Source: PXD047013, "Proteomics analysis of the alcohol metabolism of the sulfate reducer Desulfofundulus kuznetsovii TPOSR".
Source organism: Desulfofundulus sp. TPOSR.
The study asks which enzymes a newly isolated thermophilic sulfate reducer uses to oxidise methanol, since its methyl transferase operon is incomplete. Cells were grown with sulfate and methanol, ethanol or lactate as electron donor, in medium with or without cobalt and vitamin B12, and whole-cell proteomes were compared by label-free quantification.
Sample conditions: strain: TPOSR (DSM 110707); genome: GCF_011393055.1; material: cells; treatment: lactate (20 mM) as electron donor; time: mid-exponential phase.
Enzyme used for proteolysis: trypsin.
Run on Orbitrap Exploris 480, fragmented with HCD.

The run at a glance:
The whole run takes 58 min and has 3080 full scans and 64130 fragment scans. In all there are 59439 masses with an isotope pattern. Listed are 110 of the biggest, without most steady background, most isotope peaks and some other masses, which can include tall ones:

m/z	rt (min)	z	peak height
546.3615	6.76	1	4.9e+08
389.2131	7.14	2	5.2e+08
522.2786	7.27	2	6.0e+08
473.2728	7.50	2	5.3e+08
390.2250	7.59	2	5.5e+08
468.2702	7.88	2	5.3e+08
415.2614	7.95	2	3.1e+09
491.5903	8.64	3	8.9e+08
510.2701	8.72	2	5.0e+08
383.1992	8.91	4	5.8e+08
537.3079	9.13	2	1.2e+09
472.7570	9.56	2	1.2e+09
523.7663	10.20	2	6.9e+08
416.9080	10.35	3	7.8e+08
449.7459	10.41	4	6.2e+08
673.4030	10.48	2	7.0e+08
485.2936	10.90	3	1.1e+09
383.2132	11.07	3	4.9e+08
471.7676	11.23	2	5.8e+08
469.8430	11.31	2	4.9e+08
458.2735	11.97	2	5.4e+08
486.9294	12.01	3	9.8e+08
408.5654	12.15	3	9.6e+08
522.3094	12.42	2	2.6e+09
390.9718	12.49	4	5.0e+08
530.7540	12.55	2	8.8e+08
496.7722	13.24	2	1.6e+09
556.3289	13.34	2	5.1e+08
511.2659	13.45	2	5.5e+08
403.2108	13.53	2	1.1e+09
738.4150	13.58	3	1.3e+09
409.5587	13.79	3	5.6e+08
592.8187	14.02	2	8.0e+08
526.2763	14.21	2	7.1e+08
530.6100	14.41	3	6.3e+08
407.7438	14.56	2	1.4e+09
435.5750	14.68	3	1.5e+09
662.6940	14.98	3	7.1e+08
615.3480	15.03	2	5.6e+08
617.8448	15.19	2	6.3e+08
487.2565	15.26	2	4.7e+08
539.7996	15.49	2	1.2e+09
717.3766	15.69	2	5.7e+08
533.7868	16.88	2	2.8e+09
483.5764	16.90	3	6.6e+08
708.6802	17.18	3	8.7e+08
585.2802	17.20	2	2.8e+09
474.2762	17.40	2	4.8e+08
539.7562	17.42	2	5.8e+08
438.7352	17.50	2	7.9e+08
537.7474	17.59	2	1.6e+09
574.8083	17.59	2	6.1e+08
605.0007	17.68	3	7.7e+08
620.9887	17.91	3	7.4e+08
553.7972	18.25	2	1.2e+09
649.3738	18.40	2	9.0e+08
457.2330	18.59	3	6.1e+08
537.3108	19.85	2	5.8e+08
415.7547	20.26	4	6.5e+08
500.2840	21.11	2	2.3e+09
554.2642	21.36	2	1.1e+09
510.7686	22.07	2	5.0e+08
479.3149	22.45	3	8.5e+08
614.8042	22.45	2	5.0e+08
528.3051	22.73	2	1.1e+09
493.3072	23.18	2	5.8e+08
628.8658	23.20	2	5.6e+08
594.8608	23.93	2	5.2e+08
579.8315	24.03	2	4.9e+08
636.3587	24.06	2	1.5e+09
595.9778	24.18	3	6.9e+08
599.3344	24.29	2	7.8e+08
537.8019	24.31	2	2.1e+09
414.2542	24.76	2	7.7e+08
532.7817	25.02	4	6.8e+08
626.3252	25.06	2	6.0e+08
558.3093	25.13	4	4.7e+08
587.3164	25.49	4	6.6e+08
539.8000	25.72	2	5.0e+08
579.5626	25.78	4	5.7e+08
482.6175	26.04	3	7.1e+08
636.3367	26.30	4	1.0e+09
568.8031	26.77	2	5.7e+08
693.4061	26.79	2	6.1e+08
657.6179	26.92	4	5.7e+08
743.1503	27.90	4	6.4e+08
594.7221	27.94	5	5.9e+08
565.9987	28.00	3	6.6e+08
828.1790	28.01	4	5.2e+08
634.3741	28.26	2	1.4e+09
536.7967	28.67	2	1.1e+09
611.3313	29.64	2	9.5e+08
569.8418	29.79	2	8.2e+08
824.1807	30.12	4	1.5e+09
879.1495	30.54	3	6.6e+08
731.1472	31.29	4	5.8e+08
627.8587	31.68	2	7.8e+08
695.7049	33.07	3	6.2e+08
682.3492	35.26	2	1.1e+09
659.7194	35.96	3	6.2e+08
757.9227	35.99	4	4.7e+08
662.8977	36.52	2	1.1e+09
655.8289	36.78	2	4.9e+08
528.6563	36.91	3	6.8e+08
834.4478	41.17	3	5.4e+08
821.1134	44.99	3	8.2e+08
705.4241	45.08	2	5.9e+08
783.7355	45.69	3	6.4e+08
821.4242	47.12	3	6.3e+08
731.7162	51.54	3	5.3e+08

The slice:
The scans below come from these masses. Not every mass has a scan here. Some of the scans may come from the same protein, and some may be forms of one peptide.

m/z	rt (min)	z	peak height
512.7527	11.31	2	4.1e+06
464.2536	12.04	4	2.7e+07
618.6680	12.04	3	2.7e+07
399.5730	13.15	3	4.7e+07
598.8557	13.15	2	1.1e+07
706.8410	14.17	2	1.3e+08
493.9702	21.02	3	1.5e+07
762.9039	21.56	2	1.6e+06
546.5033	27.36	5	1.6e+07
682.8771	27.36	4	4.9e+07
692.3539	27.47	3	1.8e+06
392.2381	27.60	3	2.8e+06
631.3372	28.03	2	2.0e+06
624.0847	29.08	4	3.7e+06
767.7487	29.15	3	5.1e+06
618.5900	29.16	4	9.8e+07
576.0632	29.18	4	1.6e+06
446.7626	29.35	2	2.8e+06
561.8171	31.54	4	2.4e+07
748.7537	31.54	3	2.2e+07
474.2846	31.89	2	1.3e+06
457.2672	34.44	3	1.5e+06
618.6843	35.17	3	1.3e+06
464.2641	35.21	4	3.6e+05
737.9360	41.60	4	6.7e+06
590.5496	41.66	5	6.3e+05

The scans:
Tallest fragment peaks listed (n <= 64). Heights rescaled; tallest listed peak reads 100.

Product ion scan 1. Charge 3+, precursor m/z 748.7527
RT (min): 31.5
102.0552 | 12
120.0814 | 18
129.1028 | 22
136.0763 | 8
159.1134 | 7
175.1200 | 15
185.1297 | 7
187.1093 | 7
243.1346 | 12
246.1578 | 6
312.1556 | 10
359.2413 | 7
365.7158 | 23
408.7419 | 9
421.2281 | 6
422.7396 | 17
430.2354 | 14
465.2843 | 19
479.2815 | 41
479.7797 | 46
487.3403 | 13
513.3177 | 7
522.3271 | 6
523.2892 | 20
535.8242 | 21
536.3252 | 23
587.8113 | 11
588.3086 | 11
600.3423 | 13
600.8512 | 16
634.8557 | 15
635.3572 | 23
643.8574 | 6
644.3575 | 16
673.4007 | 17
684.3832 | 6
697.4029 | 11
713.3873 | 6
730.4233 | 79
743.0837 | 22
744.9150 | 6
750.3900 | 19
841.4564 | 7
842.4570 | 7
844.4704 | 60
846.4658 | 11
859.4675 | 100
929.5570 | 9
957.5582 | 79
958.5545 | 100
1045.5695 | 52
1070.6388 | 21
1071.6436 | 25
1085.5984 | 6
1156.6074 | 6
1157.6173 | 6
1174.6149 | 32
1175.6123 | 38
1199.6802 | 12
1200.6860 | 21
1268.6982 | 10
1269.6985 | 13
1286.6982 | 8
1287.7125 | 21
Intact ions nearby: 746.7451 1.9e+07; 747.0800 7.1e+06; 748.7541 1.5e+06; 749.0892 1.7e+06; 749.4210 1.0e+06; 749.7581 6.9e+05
ID: LATR(me)GPSFLLESVEGGEKLAR (0.85)
Interpreted peaks: 175.1200 is y1 +R, 246.1578 is y2 +A, 359.2413 is y3 +L, 487.3403 is y4 +K, 673.4007 is y6 +GE, 730.4233 is y7 +G, 365.7158 is y7^2, 859.4675 is y8 +E, 430.2354 is y8^2, 1045.5695 is y10 +SV, 523.2892 is y10^2, 1174.6149 is y11 +E, 587.8113 is y11^2, 1287.7125 is y12 +L, 644.3575 is y12^2, 185.1297 is b2 +LA, 513.3177 is b5 +TR(me)G, 697.4029 is b7 +PS, 844.4704 is b8 +F, 422.7396 is b8^2, 957.5582 is b9 +L, 479.2815 is b9^2, 1070.6388 is b10 +L, 535.8242 is b10^2, 1199.6802 is b11 +E, 600.3423 is b11^2, 643.8574 is b12^2 +S, 841.4564 is y8-18, 421.2281 is y8-18^2, 1156.6074 is y11-18, 1268.6982 is b12-18, 1269.6985 is b12-17, 634.8557 is b12-18^2, 635.3572 is b12-17^2, 684.3832 is b13-18^2, 929.5570 is a9, 743.0837 is precursor-17^3, 159.1134 is int SV-28, 187.1093 is int SV, 243.1346 is int LE, 102.0552 is Imm-E, 120.0814 is Imm-F, 479.7797 is b9^2 M+1, 536.3252 is b10^2 M+1, 588.3086 is y11^2 M+1, 842.4570 is y8-18 M+1, 1071.6436 is b10 M+1, 1157.6173 is y11-18 M+1, 1175.6123 is y11 M+1

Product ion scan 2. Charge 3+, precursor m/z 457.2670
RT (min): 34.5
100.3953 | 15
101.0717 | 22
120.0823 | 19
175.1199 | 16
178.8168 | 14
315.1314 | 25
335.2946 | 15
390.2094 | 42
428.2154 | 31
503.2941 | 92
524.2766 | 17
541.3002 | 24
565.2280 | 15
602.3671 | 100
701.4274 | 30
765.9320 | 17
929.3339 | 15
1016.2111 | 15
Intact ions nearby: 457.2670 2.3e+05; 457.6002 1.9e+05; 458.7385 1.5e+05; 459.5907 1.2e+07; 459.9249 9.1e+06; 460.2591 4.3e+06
ID: QGEILQVVLSQR (0.99)
Interpreted peaks: 175.1199 is y1 +R, 390.2094 is y3 +SQ, 503.2941 is y4 +L, 602.3671 is y5 +V, 701.4274 is y6 +V, 315.1314 is b3 +QGE, 428.2154 is b4 +I, 541.3002 is b5 +L, 524.2766 is b5-17, 101.0717 is a1

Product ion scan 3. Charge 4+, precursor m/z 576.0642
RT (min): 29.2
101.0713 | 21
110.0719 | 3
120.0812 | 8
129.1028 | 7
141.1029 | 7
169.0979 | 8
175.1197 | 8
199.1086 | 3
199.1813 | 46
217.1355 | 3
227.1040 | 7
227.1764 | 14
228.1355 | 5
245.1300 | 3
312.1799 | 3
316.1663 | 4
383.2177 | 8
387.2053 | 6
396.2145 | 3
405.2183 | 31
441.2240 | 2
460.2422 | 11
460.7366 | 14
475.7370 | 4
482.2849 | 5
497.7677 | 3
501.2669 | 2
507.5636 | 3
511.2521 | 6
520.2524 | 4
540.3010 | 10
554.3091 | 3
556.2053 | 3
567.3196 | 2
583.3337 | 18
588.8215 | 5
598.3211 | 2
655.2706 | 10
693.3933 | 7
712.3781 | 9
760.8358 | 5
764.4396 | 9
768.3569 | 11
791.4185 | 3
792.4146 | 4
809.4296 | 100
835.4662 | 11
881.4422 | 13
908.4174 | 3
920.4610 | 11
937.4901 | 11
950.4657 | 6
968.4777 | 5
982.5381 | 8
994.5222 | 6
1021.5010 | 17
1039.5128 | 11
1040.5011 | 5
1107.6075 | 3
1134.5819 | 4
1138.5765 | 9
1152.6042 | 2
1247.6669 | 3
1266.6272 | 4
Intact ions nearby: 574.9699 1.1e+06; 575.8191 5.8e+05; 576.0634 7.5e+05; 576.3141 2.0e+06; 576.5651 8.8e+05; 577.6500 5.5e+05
ID: IITDSDHVILSAVQPETVAHR (0.99)
Interpreted peaks: 175.1197 is y1 +R, 312.1799 is y2 +H, 383.2177 is y3 +A, 482.2849 is y4 +V, 583.3337 is y5 +T, 712.3781 is y6 +E, 809.4296 is y7 +P, 405.2183 is y7^2, 937.4901 is y8 +Q, 227.1764 is b2 +II, 881.4422 is b8, 441.2240 is b8^2, 994.5222 is b9 +I, 497.7677 is b9^2, 1107.6075 is b10 +L, 554.3091 is b10^2, 791.4185 is y7-18, 396.2145 is y7-18^2, 920.4610 is y8-17, 460.2422 is y8-18^2, 460.7366 is y8-17^2, 588.8215 is b11-18^2, 1247.6669 is b12-18, 199.1813 is a2, 199.1086 is int PE-28, 227.1040 is int PE, 228.1355 is int VQ, 101.0713 is Imm-Q, 110.0719 is Imm-H

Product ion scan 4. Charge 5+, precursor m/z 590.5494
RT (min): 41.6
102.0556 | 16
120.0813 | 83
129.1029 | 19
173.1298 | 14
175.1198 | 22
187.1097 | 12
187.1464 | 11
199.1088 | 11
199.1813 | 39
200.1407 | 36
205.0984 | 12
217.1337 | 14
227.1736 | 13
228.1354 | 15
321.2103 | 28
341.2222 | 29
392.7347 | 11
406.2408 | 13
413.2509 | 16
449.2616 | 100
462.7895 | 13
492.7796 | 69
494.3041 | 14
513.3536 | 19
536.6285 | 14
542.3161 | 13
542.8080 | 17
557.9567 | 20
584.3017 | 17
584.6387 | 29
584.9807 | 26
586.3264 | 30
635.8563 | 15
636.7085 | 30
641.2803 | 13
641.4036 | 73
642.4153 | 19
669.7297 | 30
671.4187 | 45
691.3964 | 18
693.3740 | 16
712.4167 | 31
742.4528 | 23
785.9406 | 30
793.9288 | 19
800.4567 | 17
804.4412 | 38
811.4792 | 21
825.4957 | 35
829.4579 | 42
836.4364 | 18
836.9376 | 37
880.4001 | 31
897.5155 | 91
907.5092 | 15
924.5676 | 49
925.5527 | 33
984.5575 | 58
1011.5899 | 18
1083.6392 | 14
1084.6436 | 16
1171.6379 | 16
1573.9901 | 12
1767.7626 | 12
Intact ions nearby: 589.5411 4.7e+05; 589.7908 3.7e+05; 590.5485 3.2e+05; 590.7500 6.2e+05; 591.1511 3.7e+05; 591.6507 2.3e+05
ID: LINIGFGNIVSANRIVAIVSPESAPIKR (0.90)
Interpreted peaks: 175.1198 is y1 +R, 513.3536 is y4 +PIK, 671.4187 is y6 +SA, 800.4567 is y7 +E, 897.5155 is y8 +P, 449.2616 is y8^2, 984.5575 is y9 +S, 492.7796 is y9^2, 542.3161 is y10^2 +V, 636.7085 is y18^3, 669.7297 is y19^3 +V, 227.1736 is b2 +LI, 341.2222 is b3 +N, 829.4579 is b8, 925.5527 is b27^3, 200.1407 is y3-17^2, 494.3041 is b5-17, 199.1813 is a2, 187.1097 is int VS, 205.0984 is int GF, 228.1354 is int IN, 102.0556 is Imm-E, 120.0813 is Imm-F

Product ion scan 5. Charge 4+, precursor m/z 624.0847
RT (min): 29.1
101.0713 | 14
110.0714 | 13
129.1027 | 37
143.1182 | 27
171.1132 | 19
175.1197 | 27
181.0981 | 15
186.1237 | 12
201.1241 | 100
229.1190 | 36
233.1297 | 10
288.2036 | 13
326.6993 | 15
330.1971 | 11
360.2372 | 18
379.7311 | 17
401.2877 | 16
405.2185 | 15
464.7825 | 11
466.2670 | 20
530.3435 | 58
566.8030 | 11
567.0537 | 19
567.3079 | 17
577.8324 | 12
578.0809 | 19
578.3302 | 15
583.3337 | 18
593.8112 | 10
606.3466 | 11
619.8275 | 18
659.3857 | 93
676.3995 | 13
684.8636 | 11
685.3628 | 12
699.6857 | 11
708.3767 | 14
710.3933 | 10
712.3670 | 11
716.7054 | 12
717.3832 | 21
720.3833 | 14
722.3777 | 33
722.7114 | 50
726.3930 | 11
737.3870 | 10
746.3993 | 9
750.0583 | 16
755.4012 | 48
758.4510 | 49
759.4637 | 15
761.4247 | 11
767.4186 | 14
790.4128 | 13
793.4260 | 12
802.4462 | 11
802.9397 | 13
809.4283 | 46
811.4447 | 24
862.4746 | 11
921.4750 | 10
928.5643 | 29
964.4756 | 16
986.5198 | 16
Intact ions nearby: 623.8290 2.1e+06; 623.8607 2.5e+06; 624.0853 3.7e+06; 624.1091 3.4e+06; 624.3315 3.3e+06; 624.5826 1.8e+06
ID: AVIITDSDHVILSAVQPETVAHR + a sodium ion in place of a proton (+21.982 Da) (site open) (0.40)
Interpreted peaks: 175.1197 is y1 +R, 583.3337 is y5, 809.4283 is y7 +PE, 405.2185 is y7^2, 699.6857 is y19^3, 737.3870 is y20^3 +I, 171.1132 is b2 +AV, 722.3777 is b7, 593.8112 is b11^2, 233.1297 is y4-17^2, 921.4750 is y17-17^2, 684.8636 is b13-18^2, 720.3833 is b14-18^2, 143.1182 is a2, 619.8275 is precursor-17^4, 101.0713 is Imm-Q, 110.0714 is Imm-H, 685.3628 is b13-18^2 M+1

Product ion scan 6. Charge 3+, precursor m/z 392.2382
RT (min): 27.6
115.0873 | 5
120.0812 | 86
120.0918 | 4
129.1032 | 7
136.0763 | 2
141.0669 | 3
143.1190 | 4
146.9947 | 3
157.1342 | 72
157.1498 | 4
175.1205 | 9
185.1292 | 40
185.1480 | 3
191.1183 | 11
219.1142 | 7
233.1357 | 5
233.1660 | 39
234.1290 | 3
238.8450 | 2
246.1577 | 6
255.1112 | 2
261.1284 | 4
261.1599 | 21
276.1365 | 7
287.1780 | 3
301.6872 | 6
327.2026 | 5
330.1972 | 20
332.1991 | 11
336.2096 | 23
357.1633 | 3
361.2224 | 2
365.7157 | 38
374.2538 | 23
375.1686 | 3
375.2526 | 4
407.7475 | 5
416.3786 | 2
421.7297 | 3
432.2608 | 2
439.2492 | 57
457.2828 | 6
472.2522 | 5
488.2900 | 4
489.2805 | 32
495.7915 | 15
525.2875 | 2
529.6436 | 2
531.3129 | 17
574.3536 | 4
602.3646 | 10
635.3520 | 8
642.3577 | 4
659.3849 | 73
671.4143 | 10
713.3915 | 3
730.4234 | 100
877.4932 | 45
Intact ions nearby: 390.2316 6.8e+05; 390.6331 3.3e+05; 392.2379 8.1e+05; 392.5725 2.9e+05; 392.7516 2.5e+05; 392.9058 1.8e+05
ID: LALFAGIDKAR (0.99)
Interpreted peaks: 175.1205 is y1 +R, 246.1577 is y2 +A, 374.2538 is y3 +K, 489.2805 is y4 +D, 602.3646 is y5 +I, 301.6872 is y5^2, 659.3849 is y6 +G, 330.1972 is y6^2, 730.4234 is y7 +A, 365.7157 is y7^2, 877.4932 is y8 +F, 439.2492 is y8^2, 495.7915 is y9^2 +L, 531.3129 is y10^2 +A, 185.1292 is b2 +LA, 472.2522 is y4-17, 642.3577 is y6-17, 713.3915 is y7-17, 157.1342 is a2, 191.1183 is int FA-28, 219.1142 is int FA, 233.1660 is int LF-28, 261.1599 is int LF, 276.1365 is int FAG, 332.1991 is int ALF, 120.0812 is Imm-F

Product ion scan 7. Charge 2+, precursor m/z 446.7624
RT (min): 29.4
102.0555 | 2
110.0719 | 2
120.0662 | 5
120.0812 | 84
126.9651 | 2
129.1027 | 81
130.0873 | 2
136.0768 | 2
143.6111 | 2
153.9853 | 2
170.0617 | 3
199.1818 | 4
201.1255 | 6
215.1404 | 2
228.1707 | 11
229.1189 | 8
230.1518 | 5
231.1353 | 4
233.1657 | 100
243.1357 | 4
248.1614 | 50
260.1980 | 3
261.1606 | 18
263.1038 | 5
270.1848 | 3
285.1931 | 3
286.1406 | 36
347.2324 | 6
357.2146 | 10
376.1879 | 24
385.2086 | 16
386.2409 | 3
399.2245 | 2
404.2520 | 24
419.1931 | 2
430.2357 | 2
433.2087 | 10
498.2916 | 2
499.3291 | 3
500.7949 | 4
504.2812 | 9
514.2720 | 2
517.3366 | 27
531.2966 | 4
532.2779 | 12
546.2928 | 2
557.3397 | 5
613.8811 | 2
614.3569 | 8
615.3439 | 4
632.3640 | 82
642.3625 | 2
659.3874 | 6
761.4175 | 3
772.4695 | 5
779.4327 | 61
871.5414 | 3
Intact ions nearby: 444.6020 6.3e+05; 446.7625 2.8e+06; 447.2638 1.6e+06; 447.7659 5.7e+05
ID: FLGDLVTK (0.30); else FLDGLVTK (0.15)
Interpreted peaks for the first candidate: 248.1614 is y2 +TK, 347.2324 is y3 +V, 632.3640 is y6 +GDL, 261.1606 is b2 +FL, 433.2087 is b4 +GD, 546.2928 is b5 +L, 129.1027 is y1-18, 130.0873 is y1-17, 230.1518 is y2-18, 231.1353 is y2-17, 614.3569 is y6-18, 233.1657 is a2, 201.1255 is int VT, 229.1189 is int DL, 286.1406 is int LGD, 385.2086 is int GDLV, 399.2245 is int LGDL, 120.0812 is Imm-F

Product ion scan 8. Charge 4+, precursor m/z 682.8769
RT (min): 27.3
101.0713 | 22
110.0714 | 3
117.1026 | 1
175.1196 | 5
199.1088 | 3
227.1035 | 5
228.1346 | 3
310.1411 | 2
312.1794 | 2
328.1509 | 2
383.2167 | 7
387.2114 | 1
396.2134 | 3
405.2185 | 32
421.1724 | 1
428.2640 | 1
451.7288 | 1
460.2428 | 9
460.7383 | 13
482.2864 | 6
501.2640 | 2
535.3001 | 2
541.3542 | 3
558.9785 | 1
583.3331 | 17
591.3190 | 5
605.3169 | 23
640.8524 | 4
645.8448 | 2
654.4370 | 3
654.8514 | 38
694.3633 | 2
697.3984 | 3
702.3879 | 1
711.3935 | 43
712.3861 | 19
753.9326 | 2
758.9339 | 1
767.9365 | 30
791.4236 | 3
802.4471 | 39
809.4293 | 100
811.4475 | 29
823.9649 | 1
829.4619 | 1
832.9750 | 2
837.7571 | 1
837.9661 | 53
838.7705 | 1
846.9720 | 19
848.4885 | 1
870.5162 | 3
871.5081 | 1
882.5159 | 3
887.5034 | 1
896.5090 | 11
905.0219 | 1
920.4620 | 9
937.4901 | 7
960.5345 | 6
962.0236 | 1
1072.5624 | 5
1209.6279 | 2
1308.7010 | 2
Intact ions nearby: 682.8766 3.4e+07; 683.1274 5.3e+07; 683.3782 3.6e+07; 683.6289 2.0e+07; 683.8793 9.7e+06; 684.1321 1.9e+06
Against scan 3, the neutral mass is about 427.25 Da heavier. The peaks in common include that scan's y1, y2, y3, y4, y5, y7, y7^2 and y8. Shifted by that mass, divided by the ion's charge: scan 3's b2 to 654.4370 (b6 here), b8 to 1308.7010 (b12 here), b8^2 to 654.8514 (b12^2 here), b9^2 to 711.3935 (b13^2 here), b10^2 to 767.9365 (b14^2 here).
ID: TRAVIITDSDHVILSAVQPETVAHR (0.99)
Interpreted peaks: 175.1196 is y1 +R, 312.1794 is y2 +H, 383.2167 is y3 +A, 482.2864 is y4 +V, 583.3331 is y5 +T, 809.4293 is y7 +PE, 405.2185 is y7^2, 937.4901 is y8 +Q, 591.3190 is y16^3, 428.2640 is b4, 654.4370 is b6 +II, 870.5162 is b8 +TD, 1072.5624 is b10 +SD, 1209.6279 is b11 +H, 605.3169 is b11^2, 1308.7010 is b12 +V, 654.8514 is b12^2, 711.3935 is b13^2 +I, 767.9365 is b14^2 +L, 811.4475 is b15^2 +S, 846.9720 is b16^2 +A, 896.5090 is b17^2 +V, 960.5345 is b18^2 +Q, 694.3633 is y6-18, 791.4236 is y7-18, 396.2134 is y7-18^2, 920.4620 is y8-17, 460.2428 is y8-18^2, 460.7383 is y8-17^2, 645.8448 is b12-18^2, 702.3879 is b13-18^2, 758.9339 is b14-18^2, 802.4471 is b15-18^2, 837.9661 is b16-18^2, 887.5034 is b17-18^2, 199.1088 is int PE-28, 227.1035 is int PE, 228.1346 is int VQ, 310.1411 is int PET-18, 328.1509 is int PET, 101.0713 is Imm-Q, 110.0714 is Imm-H

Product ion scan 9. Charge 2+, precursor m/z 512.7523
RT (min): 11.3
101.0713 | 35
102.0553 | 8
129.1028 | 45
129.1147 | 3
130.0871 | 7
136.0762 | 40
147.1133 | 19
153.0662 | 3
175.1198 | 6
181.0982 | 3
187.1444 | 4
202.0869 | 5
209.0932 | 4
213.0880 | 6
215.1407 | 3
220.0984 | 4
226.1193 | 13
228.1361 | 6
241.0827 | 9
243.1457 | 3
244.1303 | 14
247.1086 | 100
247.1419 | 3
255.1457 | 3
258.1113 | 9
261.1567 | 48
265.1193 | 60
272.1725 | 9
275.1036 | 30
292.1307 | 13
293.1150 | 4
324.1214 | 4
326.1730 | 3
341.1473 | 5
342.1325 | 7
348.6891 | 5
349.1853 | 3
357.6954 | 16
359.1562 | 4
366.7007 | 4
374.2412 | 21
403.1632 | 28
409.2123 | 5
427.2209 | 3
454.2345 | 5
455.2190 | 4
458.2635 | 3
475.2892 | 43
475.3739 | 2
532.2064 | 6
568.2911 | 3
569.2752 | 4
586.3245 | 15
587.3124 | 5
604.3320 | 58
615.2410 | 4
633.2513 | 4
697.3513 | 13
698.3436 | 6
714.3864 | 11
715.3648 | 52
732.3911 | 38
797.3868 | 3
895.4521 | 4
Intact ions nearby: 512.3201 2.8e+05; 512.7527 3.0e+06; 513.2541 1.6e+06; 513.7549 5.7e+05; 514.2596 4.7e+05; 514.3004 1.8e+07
ID: EYQETLNK (0.99)
Interpreted peaks: 147.1133 is y1 +K, 261.1567 is y2 +N, 374.2412 is y3 +L, 475.2892 is y4 +T, 604.3320 is y5 +E, 732.3911 is y6 +Q, 366.7007 is y6^2, 895.4521 is y7 +Y, 293.1150 is b2 +EY, 129.1028 is y1-18, 130.0871 is y1-17, 243.1457 is y2-18, 244.1303 is y2-17, 458.2635 is y4-17, 586.3245 is y5-18, 714.3864 is y6-18, 715.3648 is y6-17, 357.6954 is y6-18^2, 275.1036 is b2-18, 403.1632 is b3-18, 532.2064 is b4-18, 633.2513 is b5-18, 102.0553 is a1, 265.1193 is a2, 187.1444 is int TL-28, 215.1407 is int TL, 228.1361 is int LN, 258.1113 is int QE, 292.1307 is int YQ, 341.1473 is int QET-18, 359.1562 is int QET, 101.0713 is Imm-Q, 136.0762 is Imm-Y

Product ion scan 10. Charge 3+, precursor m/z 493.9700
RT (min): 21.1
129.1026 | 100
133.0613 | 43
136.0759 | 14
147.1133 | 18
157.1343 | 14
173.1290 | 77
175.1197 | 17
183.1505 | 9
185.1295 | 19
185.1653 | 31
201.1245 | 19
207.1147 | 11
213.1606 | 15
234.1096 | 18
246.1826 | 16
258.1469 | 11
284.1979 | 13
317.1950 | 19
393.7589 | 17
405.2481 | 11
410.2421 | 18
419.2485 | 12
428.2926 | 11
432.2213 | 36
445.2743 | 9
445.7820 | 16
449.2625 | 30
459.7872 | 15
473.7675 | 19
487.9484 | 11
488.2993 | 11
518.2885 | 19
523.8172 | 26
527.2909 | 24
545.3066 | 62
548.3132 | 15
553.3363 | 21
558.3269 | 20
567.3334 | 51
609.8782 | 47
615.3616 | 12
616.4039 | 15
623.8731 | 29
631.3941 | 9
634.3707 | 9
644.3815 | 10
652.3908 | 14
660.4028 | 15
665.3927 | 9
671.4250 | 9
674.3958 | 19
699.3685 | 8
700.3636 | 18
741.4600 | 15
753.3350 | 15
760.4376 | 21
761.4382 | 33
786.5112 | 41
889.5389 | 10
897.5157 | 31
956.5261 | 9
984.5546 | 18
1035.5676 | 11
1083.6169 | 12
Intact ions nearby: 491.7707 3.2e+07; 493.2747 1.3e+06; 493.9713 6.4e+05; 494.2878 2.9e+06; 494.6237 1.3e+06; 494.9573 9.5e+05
Against scan 4, the neutral mass is about 1468.82 Da lighter. Shared peaks include scan 4's y1, y6, y8, y8^2 and y9.
ID: IVAIVSPESAPIKR (0.99)
Interpreted peaks: 175.1197 is y1 +R, 671.4250 is y6, 897.5157 is y8 +PE, 449.2625 is y8^2, 984.5546 is y9 +S, 1083.6169 is y10 +V, 634.3707 is y12^2 +AI, 213.1606 is b2 +IV, 284.1979 is b3 +A, 644.3815 is b13-18^2, 185.1653 is a2, 488.2993 is precursor-17^3

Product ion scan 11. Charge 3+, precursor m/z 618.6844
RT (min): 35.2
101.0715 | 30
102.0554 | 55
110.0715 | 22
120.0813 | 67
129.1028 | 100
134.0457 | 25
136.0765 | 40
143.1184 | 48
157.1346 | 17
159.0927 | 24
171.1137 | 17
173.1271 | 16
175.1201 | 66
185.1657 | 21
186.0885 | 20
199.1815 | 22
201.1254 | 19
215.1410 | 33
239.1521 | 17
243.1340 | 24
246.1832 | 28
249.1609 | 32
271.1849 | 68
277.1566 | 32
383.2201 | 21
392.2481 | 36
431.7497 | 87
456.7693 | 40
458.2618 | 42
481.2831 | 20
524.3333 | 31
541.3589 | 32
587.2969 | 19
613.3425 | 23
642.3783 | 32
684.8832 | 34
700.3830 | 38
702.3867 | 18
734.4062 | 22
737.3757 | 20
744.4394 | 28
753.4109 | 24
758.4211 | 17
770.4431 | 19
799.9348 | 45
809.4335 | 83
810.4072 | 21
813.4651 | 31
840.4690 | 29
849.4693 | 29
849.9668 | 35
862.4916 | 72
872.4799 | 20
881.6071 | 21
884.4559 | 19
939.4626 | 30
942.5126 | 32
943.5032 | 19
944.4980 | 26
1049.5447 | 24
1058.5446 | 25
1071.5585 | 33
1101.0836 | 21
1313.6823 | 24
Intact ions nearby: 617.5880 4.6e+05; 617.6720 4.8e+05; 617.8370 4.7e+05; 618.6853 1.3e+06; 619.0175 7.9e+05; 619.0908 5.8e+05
ID: VRAMEIIEELEPLRR (0.99)
Interpreted peaks: 175.1201 is y1 +R, 541.3589 is y4 +PLR, 271.1849 is y4^2, 392.2481 is y6^2 +LE, 456.7693 is y7^2 +E, 799.9348 is y13^2, 458.2618 is b4, 587.2969 is b5 +E, 700.3830 is b6 +I, 813.4651 is b7 +I, 942.5126 is b8 +E, 1071.5585 is b9 +E, 1313.6823 is b11 +LE, 840.4690 is b14^2 +PLR, 524.3333 is y4-17, 239.1521 is b2-17, 120.0813 is b2-17^2, 753.4109 is b13-18^2, 102.0554 is Imm-E

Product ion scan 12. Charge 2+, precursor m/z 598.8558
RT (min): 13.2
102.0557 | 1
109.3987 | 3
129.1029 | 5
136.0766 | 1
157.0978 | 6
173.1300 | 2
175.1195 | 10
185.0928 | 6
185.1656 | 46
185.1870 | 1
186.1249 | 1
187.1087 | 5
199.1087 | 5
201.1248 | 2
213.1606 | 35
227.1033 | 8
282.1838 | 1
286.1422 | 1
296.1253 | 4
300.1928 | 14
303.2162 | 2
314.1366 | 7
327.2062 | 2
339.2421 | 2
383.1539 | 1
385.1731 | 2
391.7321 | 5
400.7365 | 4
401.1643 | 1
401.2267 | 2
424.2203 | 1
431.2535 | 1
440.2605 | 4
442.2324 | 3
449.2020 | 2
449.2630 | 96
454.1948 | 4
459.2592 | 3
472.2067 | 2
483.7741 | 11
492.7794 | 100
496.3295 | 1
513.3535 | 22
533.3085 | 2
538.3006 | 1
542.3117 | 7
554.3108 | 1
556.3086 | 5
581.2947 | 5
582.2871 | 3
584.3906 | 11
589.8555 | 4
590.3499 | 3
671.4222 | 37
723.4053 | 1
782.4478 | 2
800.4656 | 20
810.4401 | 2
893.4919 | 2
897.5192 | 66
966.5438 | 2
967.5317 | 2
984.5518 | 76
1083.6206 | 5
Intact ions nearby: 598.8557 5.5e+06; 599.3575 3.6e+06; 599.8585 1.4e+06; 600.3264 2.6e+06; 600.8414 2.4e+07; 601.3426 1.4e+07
Against scan 10, this peptide measures about 283.19 Da lighter. Shared peaks include scan 10's b2, y1, y6, y8, y8^2, y9 and y10. Moved by the same mass, divided by the ion's charge: scan 10's y12^2 to 492.7794 (y9^2 here).
ID: IVSPESAPIKR (0.99)
Interpreted peaks: 175.1195 is y1 +R, 303.2162 is y2 +K, 513.3535 is y4 +PI, 584.3906 is y5 +A, 671.4222 is y6 +S, 800.4656 is y7 +E, 400.7365 is y7^2, 897.5192 is y8 +P, 449.2630 is y8^2, 984.5518 is y9 +S, 492.7794 is y9^2, 1083.6206 is y10 +V, 542.3117 is y10^2, 213.1606 is b2 +IV, 300.1928 is b3 +S, 496.3295 is y4-17, 327.2062 is y6-18^2, 782.4478 is y7-18, 391.7321 is y7-18^2, 440.2605 is y8-18^2, 966.5438 is y9-18, 967.5317 is y9-17, 483.7741 is y9-18^2, 533.3085 is y10-18^2, 282.1838 is b3-18, 185.1656 is a2, 589.8555 is precursor-18^2, 157.0978 is int SP-28, 185.0928 is int SP, 187.1087 is int VS, 199.1087 is int PE-28, 227.1033 is int PE, 296.1253 is int SPE-18, 314.1366 is int SPE, 339.2421 is int PIK, 385.1731 is int PESA, 102.0557 is Imm-E

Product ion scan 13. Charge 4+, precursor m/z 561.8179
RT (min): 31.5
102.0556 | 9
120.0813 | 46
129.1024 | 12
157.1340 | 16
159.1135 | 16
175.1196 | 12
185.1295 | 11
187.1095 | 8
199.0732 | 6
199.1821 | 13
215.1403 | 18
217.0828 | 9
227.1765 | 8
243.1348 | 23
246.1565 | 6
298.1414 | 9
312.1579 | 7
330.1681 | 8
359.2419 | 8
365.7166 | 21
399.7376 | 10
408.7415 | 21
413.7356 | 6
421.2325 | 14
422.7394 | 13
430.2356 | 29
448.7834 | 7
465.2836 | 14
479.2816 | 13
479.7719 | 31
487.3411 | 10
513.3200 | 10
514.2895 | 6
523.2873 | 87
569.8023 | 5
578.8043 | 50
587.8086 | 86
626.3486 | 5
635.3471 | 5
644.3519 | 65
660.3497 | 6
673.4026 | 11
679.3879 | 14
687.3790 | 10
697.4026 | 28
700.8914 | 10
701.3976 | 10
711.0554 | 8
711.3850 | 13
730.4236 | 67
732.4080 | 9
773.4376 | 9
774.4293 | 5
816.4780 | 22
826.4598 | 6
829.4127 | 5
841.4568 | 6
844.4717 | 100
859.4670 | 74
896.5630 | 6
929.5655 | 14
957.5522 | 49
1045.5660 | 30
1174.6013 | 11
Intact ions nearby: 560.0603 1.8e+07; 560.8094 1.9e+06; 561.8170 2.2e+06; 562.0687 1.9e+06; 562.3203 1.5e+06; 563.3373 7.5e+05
Same neutral mass as scan 1, in a different charge state and at about the same time. The peaks in common include scan 1's y7^2, y8, y8^2, y10, y10^2, y11, y11^2 and y12^2.
ID: LATR(me)GPSFLLESVEGGEKLAR (0.85)
Interpreted peaks: 175.1196 is y1 +R, 246.1565 is y2 +A, 359.2419 is y3 +L, 487.3411 is y4 +K, 673.4026 is y6 +GE, 730.4236 is y7 +G, 365.7166 is y7^2, 859.4670 is y8 +E, 430.2356 is y8^2, 479.7719 is y9^2 +V, 1045.5660 is y10 +S, 523.2873 is y10^2, 1174.6013 is y11 +E, 587.8086 is y11^2, 644.3519 is y12^2 +L, 700.8914 is y13^2 +L, 774.4293 is y14^2 +F, 687.3790 is y19^3, 711.0554 is y20^3 +A, 185.1295 is b2 +LA, 513.3200 is b5 +TR(me)G, 697.4026 is b7 +PS, 844.4717 is b8 +F, 422.7394 is b8^2, 957.5522 is b9 +L, 479.2816 is b9^2, 841.4568 is y8-18, 421.2325 is y8-18^2, 578.8043 is y11-18^2, 679.3879 is b7-18, 826.4598 is b8-18, 413.7356 is b8-18^2, 635.3471 is b12-17^2, 157.1340 is a2, 816.4780 is a8, 929.5655 is a9, 159.1135 is int SV-28, 187.1095 is int SV, 199.0732 is int ES-18, 199.1821 is int LL-28, 215.1403 is int LE-28, 217.0828 is int ES, 227.1765 is int LL, 243.1348 is int LE, 312.1579 is int LES-18, 330.1681 is int LES, 102.0556 is Imm-E, 120.0813 is Imm-F, 701.3976 is y13^2 M+1, 711.3850 is y20^3 M+1

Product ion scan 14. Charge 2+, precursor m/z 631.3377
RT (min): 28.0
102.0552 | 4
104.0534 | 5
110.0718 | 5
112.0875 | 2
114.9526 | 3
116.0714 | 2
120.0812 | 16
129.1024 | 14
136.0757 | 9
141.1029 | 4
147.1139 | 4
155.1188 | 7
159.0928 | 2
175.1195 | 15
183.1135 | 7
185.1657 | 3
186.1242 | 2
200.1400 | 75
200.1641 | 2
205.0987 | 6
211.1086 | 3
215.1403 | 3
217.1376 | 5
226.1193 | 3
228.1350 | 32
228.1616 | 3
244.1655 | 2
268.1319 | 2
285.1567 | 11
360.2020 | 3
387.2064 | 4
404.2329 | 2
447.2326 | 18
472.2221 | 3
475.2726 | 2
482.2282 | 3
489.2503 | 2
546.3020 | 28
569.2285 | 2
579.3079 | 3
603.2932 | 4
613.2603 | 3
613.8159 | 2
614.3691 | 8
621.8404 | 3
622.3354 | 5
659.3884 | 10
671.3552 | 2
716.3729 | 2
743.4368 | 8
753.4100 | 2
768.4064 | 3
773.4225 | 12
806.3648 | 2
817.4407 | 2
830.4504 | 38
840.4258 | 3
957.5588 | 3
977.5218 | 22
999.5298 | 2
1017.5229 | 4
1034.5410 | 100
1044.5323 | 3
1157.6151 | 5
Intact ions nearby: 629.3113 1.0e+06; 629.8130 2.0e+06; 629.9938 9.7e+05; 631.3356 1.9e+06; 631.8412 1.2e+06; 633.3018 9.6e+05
ID: NIGFGNIVSANR (0.99)
Interpreted peaks: 175.1195 is y1 +R, 360.2020 is y3 +AN, 447.2326 is y4 +S, 546.3020 is y5 +V, 659.3884 is y6 +I, 773.4225 is y7 +N, 830.4504 is y8 +G, 977.5218 is y9 +F, 1034.5410 is y10 +G, 228.1350 is b2 +NI, 285.1567 is b3 +G, 489.2503 is b5 +FG, 603.2932 is b6 +N, 716.3729 is b7 +I, 1017.5229 is y10-17, 211.1086 is b2-17, 268.1319 is b3-17, 472.2221 is b5-17, 200.1400 is a2, 622.3354 is precursor-18^2, 205.0987 is int GF, 112.0875 is Imm-R-17, 120.0812 is Imm-F

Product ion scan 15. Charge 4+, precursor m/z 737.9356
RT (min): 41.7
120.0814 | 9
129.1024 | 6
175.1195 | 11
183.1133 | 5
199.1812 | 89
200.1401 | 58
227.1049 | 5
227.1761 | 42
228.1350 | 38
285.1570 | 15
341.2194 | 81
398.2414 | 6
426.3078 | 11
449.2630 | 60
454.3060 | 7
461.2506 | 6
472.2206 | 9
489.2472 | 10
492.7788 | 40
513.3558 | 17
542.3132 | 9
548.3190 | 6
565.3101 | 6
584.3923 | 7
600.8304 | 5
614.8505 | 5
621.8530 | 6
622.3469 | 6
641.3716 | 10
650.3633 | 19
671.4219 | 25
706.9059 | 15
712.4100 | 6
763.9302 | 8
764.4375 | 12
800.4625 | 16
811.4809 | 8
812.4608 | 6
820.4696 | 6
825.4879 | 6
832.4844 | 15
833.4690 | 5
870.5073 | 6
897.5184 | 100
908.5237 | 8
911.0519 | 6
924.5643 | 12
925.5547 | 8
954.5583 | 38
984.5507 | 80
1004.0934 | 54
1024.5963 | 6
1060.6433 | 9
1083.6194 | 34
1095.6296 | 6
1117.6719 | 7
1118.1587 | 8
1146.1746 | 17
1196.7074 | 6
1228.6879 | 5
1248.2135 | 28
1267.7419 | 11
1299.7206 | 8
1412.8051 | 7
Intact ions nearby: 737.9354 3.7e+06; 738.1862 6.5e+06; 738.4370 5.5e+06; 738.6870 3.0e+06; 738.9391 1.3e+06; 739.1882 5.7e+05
Same neutral mass as scan 4, at another charge and at about the same time. Recurring here: scan 4's y4, y6, y7, y8, y8^2, y9, y9^2 and y10^2.
ID: LINIGFGNIVSANRIVAIVSPESAPIKR (0.99)
Interpreted peaks: 175.1195 is y1 +R, 513.3558 is y4 +PIK, 584.3923 is y5 +A, 671.4219 is y6 +S, 800.4625 is y7 +E, 897.5184 is y8 +P, 449.2630 is y8^2, 984.5507 is y9 +S, 492.7788 is y9^2, 1083.6194 is y10 +V, 542.3132 is y10^2, 1196.7074 is y11 +I, 1267.7419 is y12 +A, 954.5583 is y18^2, 1004.0934 is y19^2 +V, 1060.6433 is y20^2 +I, 1146.1746 is y22^2 +GN, 1248.2135 is y24^2 +GF, 832.4844 is y24^3, 227.1761 is b2 +LI, 341.2194 is b3 +N, 454.3060 is b4 +I, 200.1401 is y3-17^2, 641.3716 is b6-17, 1024.5963 is b10-17, 199.1812 is a2, 426.3078 is a4, 227.1049 is int PE, 228.1350 is int IN, 285.1570 is int NIG, 398.2414 is int INIG, 120.0814 is Imm-F

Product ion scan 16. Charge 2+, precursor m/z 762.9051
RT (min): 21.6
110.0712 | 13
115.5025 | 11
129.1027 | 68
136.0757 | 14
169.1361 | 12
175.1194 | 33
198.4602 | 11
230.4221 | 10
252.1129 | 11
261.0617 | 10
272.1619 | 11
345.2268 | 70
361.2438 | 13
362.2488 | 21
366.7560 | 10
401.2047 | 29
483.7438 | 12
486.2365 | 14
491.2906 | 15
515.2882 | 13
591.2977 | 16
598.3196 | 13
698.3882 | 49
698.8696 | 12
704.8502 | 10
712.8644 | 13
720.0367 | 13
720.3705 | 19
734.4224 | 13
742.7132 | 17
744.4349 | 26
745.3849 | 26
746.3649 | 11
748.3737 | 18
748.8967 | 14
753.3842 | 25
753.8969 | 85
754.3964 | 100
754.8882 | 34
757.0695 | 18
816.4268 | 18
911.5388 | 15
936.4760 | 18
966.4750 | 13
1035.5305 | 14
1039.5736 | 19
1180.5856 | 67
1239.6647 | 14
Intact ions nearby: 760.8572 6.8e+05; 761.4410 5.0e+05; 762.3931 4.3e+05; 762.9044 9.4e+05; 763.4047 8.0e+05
ID: ERAEHVMLVDLGR (0.95)
Interpreted peaks: 175.1194 is y1 +R, 345.2268 is y3 +LG, 1039.5736 is y9, 1239.6647 is y11 +AE, 698.3882 is y12^2 +R, 486.2365 is b4, 966.4750 is b8, 483.7438 is b8^2, 1180.5856 is b10 +VD, 753.8969 is precursor-18^2, 754.3964 is precursor-17^2, 110.0712 is Imm-H

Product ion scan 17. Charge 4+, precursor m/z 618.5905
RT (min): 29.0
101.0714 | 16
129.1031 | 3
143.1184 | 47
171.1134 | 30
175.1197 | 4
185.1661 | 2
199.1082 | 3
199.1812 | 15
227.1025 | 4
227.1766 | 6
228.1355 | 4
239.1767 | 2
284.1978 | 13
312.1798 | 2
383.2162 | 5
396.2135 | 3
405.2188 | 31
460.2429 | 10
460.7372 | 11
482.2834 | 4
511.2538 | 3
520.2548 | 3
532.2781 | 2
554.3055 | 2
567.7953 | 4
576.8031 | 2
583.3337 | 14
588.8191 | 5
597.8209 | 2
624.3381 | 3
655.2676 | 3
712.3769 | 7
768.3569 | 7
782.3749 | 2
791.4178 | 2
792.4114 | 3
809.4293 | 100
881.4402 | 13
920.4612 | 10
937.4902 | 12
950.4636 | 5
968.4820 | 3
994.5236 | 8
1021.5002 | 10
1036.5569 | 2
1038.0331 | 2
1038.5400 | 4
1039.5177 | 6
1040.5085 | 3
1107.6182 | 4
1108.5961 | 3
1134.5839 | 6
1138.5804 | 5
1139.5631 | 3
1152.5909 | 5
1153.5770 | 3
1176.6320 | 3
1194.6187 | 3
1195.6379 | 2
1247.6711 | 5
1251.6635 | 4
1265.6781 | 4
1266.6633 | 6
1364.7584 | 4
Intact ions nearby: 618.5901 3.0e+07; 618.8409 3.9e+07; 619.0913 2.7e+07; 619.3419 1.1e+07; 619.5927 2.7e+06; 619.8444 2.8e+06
Compared with scan 3, the neutral mass is about 170.11 Da heavier. The two peak together, so the shorter may have broken off the longer in the ion source. Shared peaks include scan 3's y2, y3, y4, y5, y6, y7, y7^2 and y8.
ID: AVIITDSDHVILSAVQPETVAHR (0.99)
Interpreted peaks: 175.1197 is y1 +R, 312.1798 is y2 +H, 383.2162 is y3 +A, 482.2834 is y4 +V, 583.3337 is y5 +T, 712.3769 is y6 +E, 809.4293 is y7 +P, 405.2188 is y7^2, 937.4902 is y8 +Q, 1036.5569 is y9 +V, 554.3055 is y10^2 +A, 1194.6187 is y11 +S, 597.8209 is y11^2, 1038.0331 is y19^2, 171.1134 is b2 +AV, 284.1978 is b3 +I, 1364.7584 is b13, 791.4178 is y7-18, 396.2135 is y7-18^2, 920.4612 is y8-17, 460.2429 is y8-18^2, 460.7372 is y8-17^2, 143.1184 is a2, 199.1082 is int PE-28, 199.1812 is int II-28, 227.1025 is int PE, 227.1766 is int II, 228.1355 is int VQ, 101.0714 is Imm-Q, 1038.5400 is y19^2 M+1

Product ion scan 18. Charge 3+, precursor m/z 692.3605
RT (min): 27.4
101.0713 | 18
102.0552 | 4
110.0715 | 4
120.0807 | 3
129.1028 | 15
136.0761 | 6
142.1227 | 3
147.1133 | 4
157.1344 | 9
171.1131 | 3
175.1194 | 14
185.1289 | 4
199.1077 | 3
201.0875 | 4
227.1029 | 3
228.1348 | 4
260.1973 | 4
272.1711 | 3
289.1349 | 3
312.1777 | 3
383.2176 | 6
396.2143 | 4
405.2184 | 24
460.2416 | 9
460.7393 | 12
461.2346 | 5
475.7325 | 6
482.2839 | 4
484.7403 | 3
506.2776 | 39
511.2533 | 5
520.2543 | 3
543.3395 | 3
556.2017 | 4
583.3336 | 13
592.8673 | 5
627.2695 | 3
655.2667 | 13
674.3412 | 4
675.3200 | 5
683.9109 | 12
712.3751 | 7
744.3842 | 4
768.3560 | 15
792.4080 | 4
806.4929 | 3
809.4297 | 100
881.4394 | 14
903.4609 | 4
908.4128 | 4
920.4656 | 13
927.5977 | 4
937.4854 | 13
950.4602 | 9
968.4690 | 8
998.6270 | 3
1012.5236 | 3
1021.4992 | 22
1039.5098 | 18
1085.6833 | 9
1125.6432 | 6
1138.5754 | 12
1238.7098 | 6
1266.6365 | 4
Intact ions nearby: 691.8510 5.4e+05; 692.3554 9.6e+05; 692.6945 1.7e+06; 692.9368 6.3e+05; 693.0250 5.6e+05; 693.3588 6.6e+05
Compared with scan 3, the neutral mass is about 226.17 Da lighter. The peaks in common include scan 3's y2, y3, y4, y5, y6, y7, y7^2 and y8. Shifted by that mass: that scan's b8 to 655.2667 (b6 here), b9 to 768.3560 (b7 here), b10 to 881.4394 (b8 here).
ID: TDSDHVILSAVQPETVAHR (0.99)
Interpreted peaks: 175.1194 is y1 +R, 312.1777 is y2 +H, 383.2176 is y3 +A, 482.2839 is y4 +V, 583.3336 is y5 +T, 712.3751 is y6 +E, 809.4297 is y7 +P, 405.2184 is y7^2, 937.4854 is y8 +Q, 556.2017 is b5, 655.2667 is b6 +V, 768.3560 is b7 +I, 881.4394 is b8 +L, 968.4690 is b9 +S, 484.7403 is b9^2, 1039.5098 is b10 +A, 520.2543 is b10^2, 1138.5754 is b11 +V, 1266.6365 is b12 +Q, 792.4080 is y7-17, 396.2143 is y7-18^2, 920.4656 is y8-17, 460.2416 is y8-18^2, 460.7393 is y8-17^2, 950.4602 is b9-18, 475.7325 is b9-18^2, 1021.4992 is b10-18, 511.2533 is b10-18^2, 171.1131 is int AV, 199.1077 is int PE-28, 227.1029 is int PE, 228.1348 is int VQ, 101.0713 is Imm-Q, 102.0552 is Imm-E, 110.0715 is Imm-H

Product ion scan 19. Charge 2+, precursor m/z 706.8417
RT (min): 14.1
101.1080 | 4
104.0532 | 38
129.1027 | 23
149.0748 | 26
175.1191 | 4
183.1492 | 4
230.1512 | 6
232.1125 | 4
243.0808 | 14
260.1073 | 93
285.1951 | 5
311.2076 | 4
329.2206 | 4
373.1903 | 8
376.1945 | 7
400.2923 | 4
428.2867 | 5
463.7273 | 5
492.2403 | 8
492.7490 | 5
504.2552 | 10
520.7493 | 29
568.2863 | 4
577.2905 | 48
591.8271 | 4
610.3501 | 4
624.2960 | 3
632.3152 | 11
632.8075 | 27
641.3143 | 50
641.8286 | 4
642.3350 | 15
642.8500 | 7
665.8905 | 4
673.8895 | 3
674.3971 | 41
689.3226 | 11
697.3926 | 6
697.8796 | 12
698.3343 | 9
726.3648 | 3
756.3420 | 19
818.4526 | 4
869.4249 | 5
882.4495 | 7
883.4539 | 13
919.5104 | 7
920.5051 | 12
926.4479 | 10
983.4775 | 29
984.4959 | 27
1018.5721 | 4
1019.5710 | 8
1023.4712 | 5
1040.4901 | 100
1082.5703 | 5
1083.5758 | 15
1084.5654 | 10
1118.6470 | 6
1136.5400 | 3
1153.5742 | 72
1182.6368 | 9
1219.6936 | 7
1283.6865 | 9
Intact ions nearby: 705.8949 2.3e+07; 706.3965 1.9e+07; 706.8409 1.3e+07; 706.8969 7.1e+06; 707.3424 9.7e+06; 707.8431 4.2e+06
ID: no peptide assigned
Several fragments fit a peptide of similar m/z: KTVVTGVEM(ox)FRK/2 at m/z 705.89, with 230.1512 is b2, 329.2206 is b3, 428.2867 is b4, 726.3648 is y5, 882.4495 is y7, 1082.5703 is y9

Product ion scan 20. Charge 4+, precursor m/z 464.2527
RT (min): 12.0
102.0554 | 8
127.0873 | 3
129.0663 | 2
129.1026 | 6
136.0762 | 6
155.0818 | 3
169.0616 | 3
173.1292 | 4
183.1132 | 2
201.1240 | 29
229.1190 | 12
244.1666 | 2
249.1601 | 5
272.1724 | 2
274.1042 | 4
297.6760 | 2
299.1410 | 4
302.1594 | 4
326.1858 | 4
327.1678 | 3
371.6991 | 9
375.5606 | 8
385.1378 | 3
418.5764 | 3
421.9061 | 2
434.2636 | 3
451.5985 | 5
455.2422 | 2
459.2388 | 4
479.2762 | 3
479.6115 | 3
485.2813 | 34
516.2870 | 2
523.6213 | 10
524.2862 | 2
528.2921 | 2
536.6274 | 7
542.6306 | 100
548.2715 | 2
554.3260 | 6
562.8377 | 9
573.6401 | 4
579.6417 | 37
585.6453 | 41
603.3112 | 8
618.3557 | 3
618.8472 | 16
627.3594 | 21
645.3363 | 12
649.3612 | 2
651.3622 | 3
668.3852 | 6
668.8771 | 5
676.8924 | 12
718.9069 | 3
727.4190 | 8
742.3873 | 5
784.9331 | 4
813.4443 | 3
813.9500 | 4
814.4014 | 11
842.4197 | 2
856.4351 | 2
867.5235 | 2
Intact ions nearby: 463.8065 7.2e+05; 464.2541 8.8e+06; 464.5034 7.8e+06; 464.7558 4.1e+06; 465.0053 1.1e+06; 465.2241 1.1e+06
ID: VEGDTVETRPIAGTRPR (0.99)
Interpreted peaks: 272.1724 is y2 +PR, 867.5235 is y8, 434.2636 is y8^2, 562.8377 is y10^2 +TR, 375.5606 is y10^3, 627.3594 is y11^2 +E, 418.5764 is y11^3, 676.8924 is y12^2 +V, 451.5985 is y12^3, 727.4190 is y13^2 +T, 485.2813 is y13^3, 784.9331 is y14^2 +D, 523.6213 is y14^3, 813.4443 is y15^2 +G, 542.6306 is y15^3, 585.6453 is y16^3 +E, 229.1190 is b2 +VE, 554.3260 is y10-17^2, 618.3557 is y11-18^2, 618.8472 is y11-17^2, 668.3852 is y12-17^2, 718.9069 is y13-17^2, 201.1240 is a2, 129.0663 is int AG, 274.1042 is int GDT, 102.0554 is Imm-E, 813.9500 is y15^2 M+1

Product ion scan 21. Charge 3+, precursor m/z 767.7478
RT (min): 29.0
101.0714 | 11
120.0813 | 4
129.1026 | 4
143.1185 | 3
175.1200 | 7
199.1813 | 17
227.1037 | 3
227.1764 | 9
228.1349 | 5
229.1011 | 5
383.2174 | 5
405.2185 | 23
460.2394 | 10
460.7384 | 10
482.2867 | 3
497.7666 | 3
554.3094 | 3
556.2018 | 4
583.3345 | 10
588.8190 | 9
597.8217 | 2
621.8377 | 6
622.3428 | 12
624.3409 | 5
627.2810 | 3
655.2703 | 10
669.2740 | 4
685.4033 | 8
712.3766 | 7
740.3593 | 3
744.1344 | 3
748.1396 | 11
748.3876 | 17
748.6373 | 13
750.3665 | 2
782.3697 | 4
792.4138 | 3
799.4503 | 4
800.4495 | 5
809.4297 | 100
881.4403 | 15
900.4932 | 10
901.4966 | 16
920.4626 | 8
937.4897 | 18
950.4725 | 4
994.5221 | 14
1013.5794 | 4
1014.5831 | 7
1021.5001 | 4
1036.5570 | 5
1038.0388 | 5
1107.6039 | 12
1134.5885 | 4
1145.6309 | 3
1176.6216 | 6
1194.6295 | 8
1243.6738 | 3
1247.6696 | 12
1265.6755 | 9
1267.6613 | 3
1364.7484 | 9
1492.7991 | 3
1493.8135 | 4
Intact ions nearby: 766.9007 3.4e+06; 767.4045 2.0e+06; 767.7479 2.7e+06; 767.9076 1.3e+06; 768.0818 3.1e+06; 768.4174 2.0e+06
Same neutral mass as scan 3, in a different charge state and at about the same time. Shared peaks include that scan's y1, y3, y4, y5, y6, y7, y7^2 and y8.
ID: IITDSDHVILSAVQPETVAHR (0.99)
Interpreted peaks: 175.1200 is y1 +R, 383.2174 is y3 +AH, 482.2867 is y4 +V, 583.3345 is y5 +T, 712.3766 is y6 +E, 809.4297 is y7 +P, 405.2185 is y7^2, 937.4897 is y8 +Q, 1036.5570 is y9 +V, 1038.0388 is y19^2, 227.1764 is b2 +II, 782.3697 is b7, 881.4403 is b8 +V, 994.5221 is b9 +I, 497.7666 is b9^2, 1107.6039 is b10 +L, 554.3094 is b10^2, 1194.6295 is b11 +S, 597.8217 is b11^2, 1265.6755 is b12 +A, 1364.7484 is b13 +V, 1492.7991 is b14 +Q, 792.4138 is y7-17, 920.4626 is y8-17, 460.2394 is y8-18^2, 460.7384 is y8-17^2, 1176.6216 is b11-18, 588.8190 is b11-18^2, 1247.6696 is b12-18, 624.3409 is b12-18^2, 199.1813 is a2, 227.1037 is int PE, 228.1349 is int VQ, 101.0714 is Imm-Q, 1493.8135 is b14 M+1

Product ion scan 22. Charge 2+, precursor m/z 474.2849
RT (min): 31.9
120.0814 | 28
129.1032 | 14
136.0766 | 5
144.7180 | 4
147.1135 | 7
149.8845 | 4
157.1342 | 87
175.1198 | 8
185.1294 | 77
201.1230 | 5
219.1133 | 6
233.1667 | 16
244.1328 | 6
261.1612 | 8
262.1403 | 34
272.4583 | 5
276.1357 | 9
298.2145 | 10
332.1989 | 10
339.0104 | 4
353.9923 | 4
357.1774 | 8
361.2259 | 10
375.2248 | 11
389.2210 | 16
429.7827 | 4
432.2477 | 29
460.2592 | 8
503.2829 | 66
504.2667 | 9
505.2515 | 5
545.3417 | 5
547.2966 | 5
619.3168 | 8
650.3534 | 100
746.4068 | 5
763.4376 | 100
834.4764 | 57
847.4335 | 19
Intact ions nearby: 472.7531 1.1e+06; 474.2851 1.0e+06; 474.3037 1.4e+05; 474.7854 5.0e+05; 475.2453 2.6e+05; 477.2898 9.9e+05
Relative to scan 6, the neutral mass is about 227.14 Da lighter. Shared peaks include that scan's b2. Moved by the same mass: that scan's y3 to 147.1135 (y1 here), y4 to 262.1403 (y2 here), y5 to 375.2248 (y3 here), y6 to 432.2477 (y4 here), y7 to 503.2829 (y5 here).
ID: LALFAGIDK (0.99)
Interpreted peaks: 147.1135 is y1 +K, 262.1403 is y2 +D, 375.2248 is y3 +I, 432.2477 is y4 +G, 503.2829 is y5 +A, 650.3534 is y6 +F, 763.4376 is y7 +L, 834.4764 is y8 +A, 185.1294 is b2 +LA, 298.2145 is b3 +L, 129.1032 is y1-18, 244.1328 is y2-18, 746.4068 is y7-17, 157.1342 is a2, 219.1133 is int FA, 233.1667 is int LF-28, 261.1612 is int LF, 276.1357 is int FAG, 332.1989 is int ALF, 357.1774 is int AGID, 389.2210 is int LFAG, 120.0814 is Imm-F

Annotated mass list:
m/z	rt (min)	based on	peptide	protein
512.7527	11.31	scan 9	EYQETLNK	Anthranilate synthase component 1 (A0A1M6HGA7)
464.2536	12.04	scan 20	VEGDTVETRPIAGTRPR	Anthranilate synthase component 1 (A0A1M6HGA7)
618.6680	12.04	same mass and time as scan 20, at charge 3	VEGDTVETRPIAGTRPR	Anthranilate synthase component 1 (A0A1M6HGA7)
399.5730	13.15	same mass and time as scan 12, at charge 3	IVSPESAPIKR	Putative regulatory protein SAMN02745219_00477 (A0A1M6BQF0)
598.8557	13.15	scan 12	IVSPESAPIKR	Putative regulatory protein SAMN02745219_00477 (A0A1M6BQF0)
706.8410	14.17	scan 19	no label	-
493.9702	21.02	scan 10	IVAIVSPESAPIKR	Putative regulatory protein SAMN02745219_00477 (A0A1M6BQF0)
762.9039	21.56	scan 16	ERAEHVMLVDLGR	Anthranilate synthase component 1 (A0A1M6HGA7)
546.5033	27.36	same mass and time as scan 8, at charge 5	TRAVIITDSDHVILSAVQPETVAHR	Putative regulatory protein SAMN02745219_00477 (A0A1M6BQF0)
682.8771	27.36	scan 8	TRAVIITDSDHVILSAVQPETVAHR	Putative regulatory protein SAMN02745219_00477 (A0A1M6BQF0)
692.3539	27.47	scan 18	TDSDHVILSAVQPETVAHR	Putative regulatory protein SAMN02745219_00477 (A0A1M6BQF0)
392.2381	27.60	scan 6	LALFAGIDKAR	fabZ
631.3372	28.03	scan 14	NIGFGNIVSANR	Putative regulatory protein SAMN02745219_00477 (A0A1M6BQF0)
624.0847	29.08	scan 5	AVIITDSDHVILSAVQPETVAHR with a sodium ion in place of a proton (+21.982 Da) (unlocalised) (only a guess)	Putative regulatory protein SAMN02745219_00477 (A0A1M6BQF0), if the peptide is right
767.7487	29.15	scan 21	IITDSDHVILSAVQPETVAHR	Putative regulatory protein SAMN02745219_00477 (A0A1M6BQF0)
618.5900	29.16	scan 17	AVIITDSDHVILSAVQPETVAHR	Putative regulatory protein SAMN02745219_00477 (A0A1M6BQF0)
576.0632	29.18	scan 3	IITDSDHVILSAVQPETVAHR	Putative regulatory protein SAMN02745219_00477 (A0A1M6BQF0)
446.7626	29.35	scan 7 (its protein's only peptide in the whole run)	FLGDLVTK (only a guess)	4Fe-4S dicluster domain-containing protein (A0A1M6E753), if the peptide is right (rests on one peptide)
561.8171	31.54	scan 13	LATR(me)GPSFLLESVEGGEKLAR	Anthranilate synthase component 1 (A0A1M6HGA7)
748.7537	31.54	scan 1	LATR(me)GPSFLLESVEGGEKLAR	Anthranilate synthase component 1 (A0A1M6HGA7)
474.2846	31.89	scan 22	LALFAGIDK	fabZ
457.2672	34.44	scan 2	QGEILQVVLSQR	Anthranilate synthase component 1 (A0A1M6HGA7)
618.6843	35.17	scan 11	VRAMEIIEELEPLRR	Anthranilate synthase component 1 (A0A1M6HGA7)
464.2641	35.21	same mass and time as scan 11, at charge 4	VRAMEIIEELEPLRR	Anthranilate synthase component 1 (A0A1M6HGA7)
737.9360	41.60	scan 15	LINIGFGNIVSANRIVAIVSPESAPIKR	Putative regulatory protein SAMN02745219_00477 (A0A1M6BQF0)
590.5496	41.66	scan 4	LINIGFGNIVSANRIVAIVSPESAPIKR	Putative regulatory protein SAMN02745219_00477 (A0A1M6BQF0)

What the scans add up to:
- Scans 1, 2, 9, 11, 13, 16 and 20: 6 peptides of Anthranilate synthase component 1 (SAMN02745219_02008, A0A1M6HGA7, Desulfofundulus thermosubterraneus). These scans cover residues 39-59, 299-310, 356-372, 392-404, 466-480 and 529-536 of its 550 residues.
- Scans 3, 4, 8, 10, 12, 14, 15, 17, 18 and 21: 8 peptides of Putative regulatory protein SAMN02745219_00477 (SAMN02745219_00477, A0A1M6BQF0, Desulfofundulus thermosubterraneus). These scans cover residues 5-32 and 52-76 of its 93 residues. Scan 5 may belong here too.
- Scans 6 and 22: 2 peptides of 3-hydroxyacyl-[acyl-carrier-protein] dehydratase FabZ (fabZ, A0A1M6I1C4, Desulfofundulus thermosubterraneus). These scans cover residues 110-120 of its 168 residues.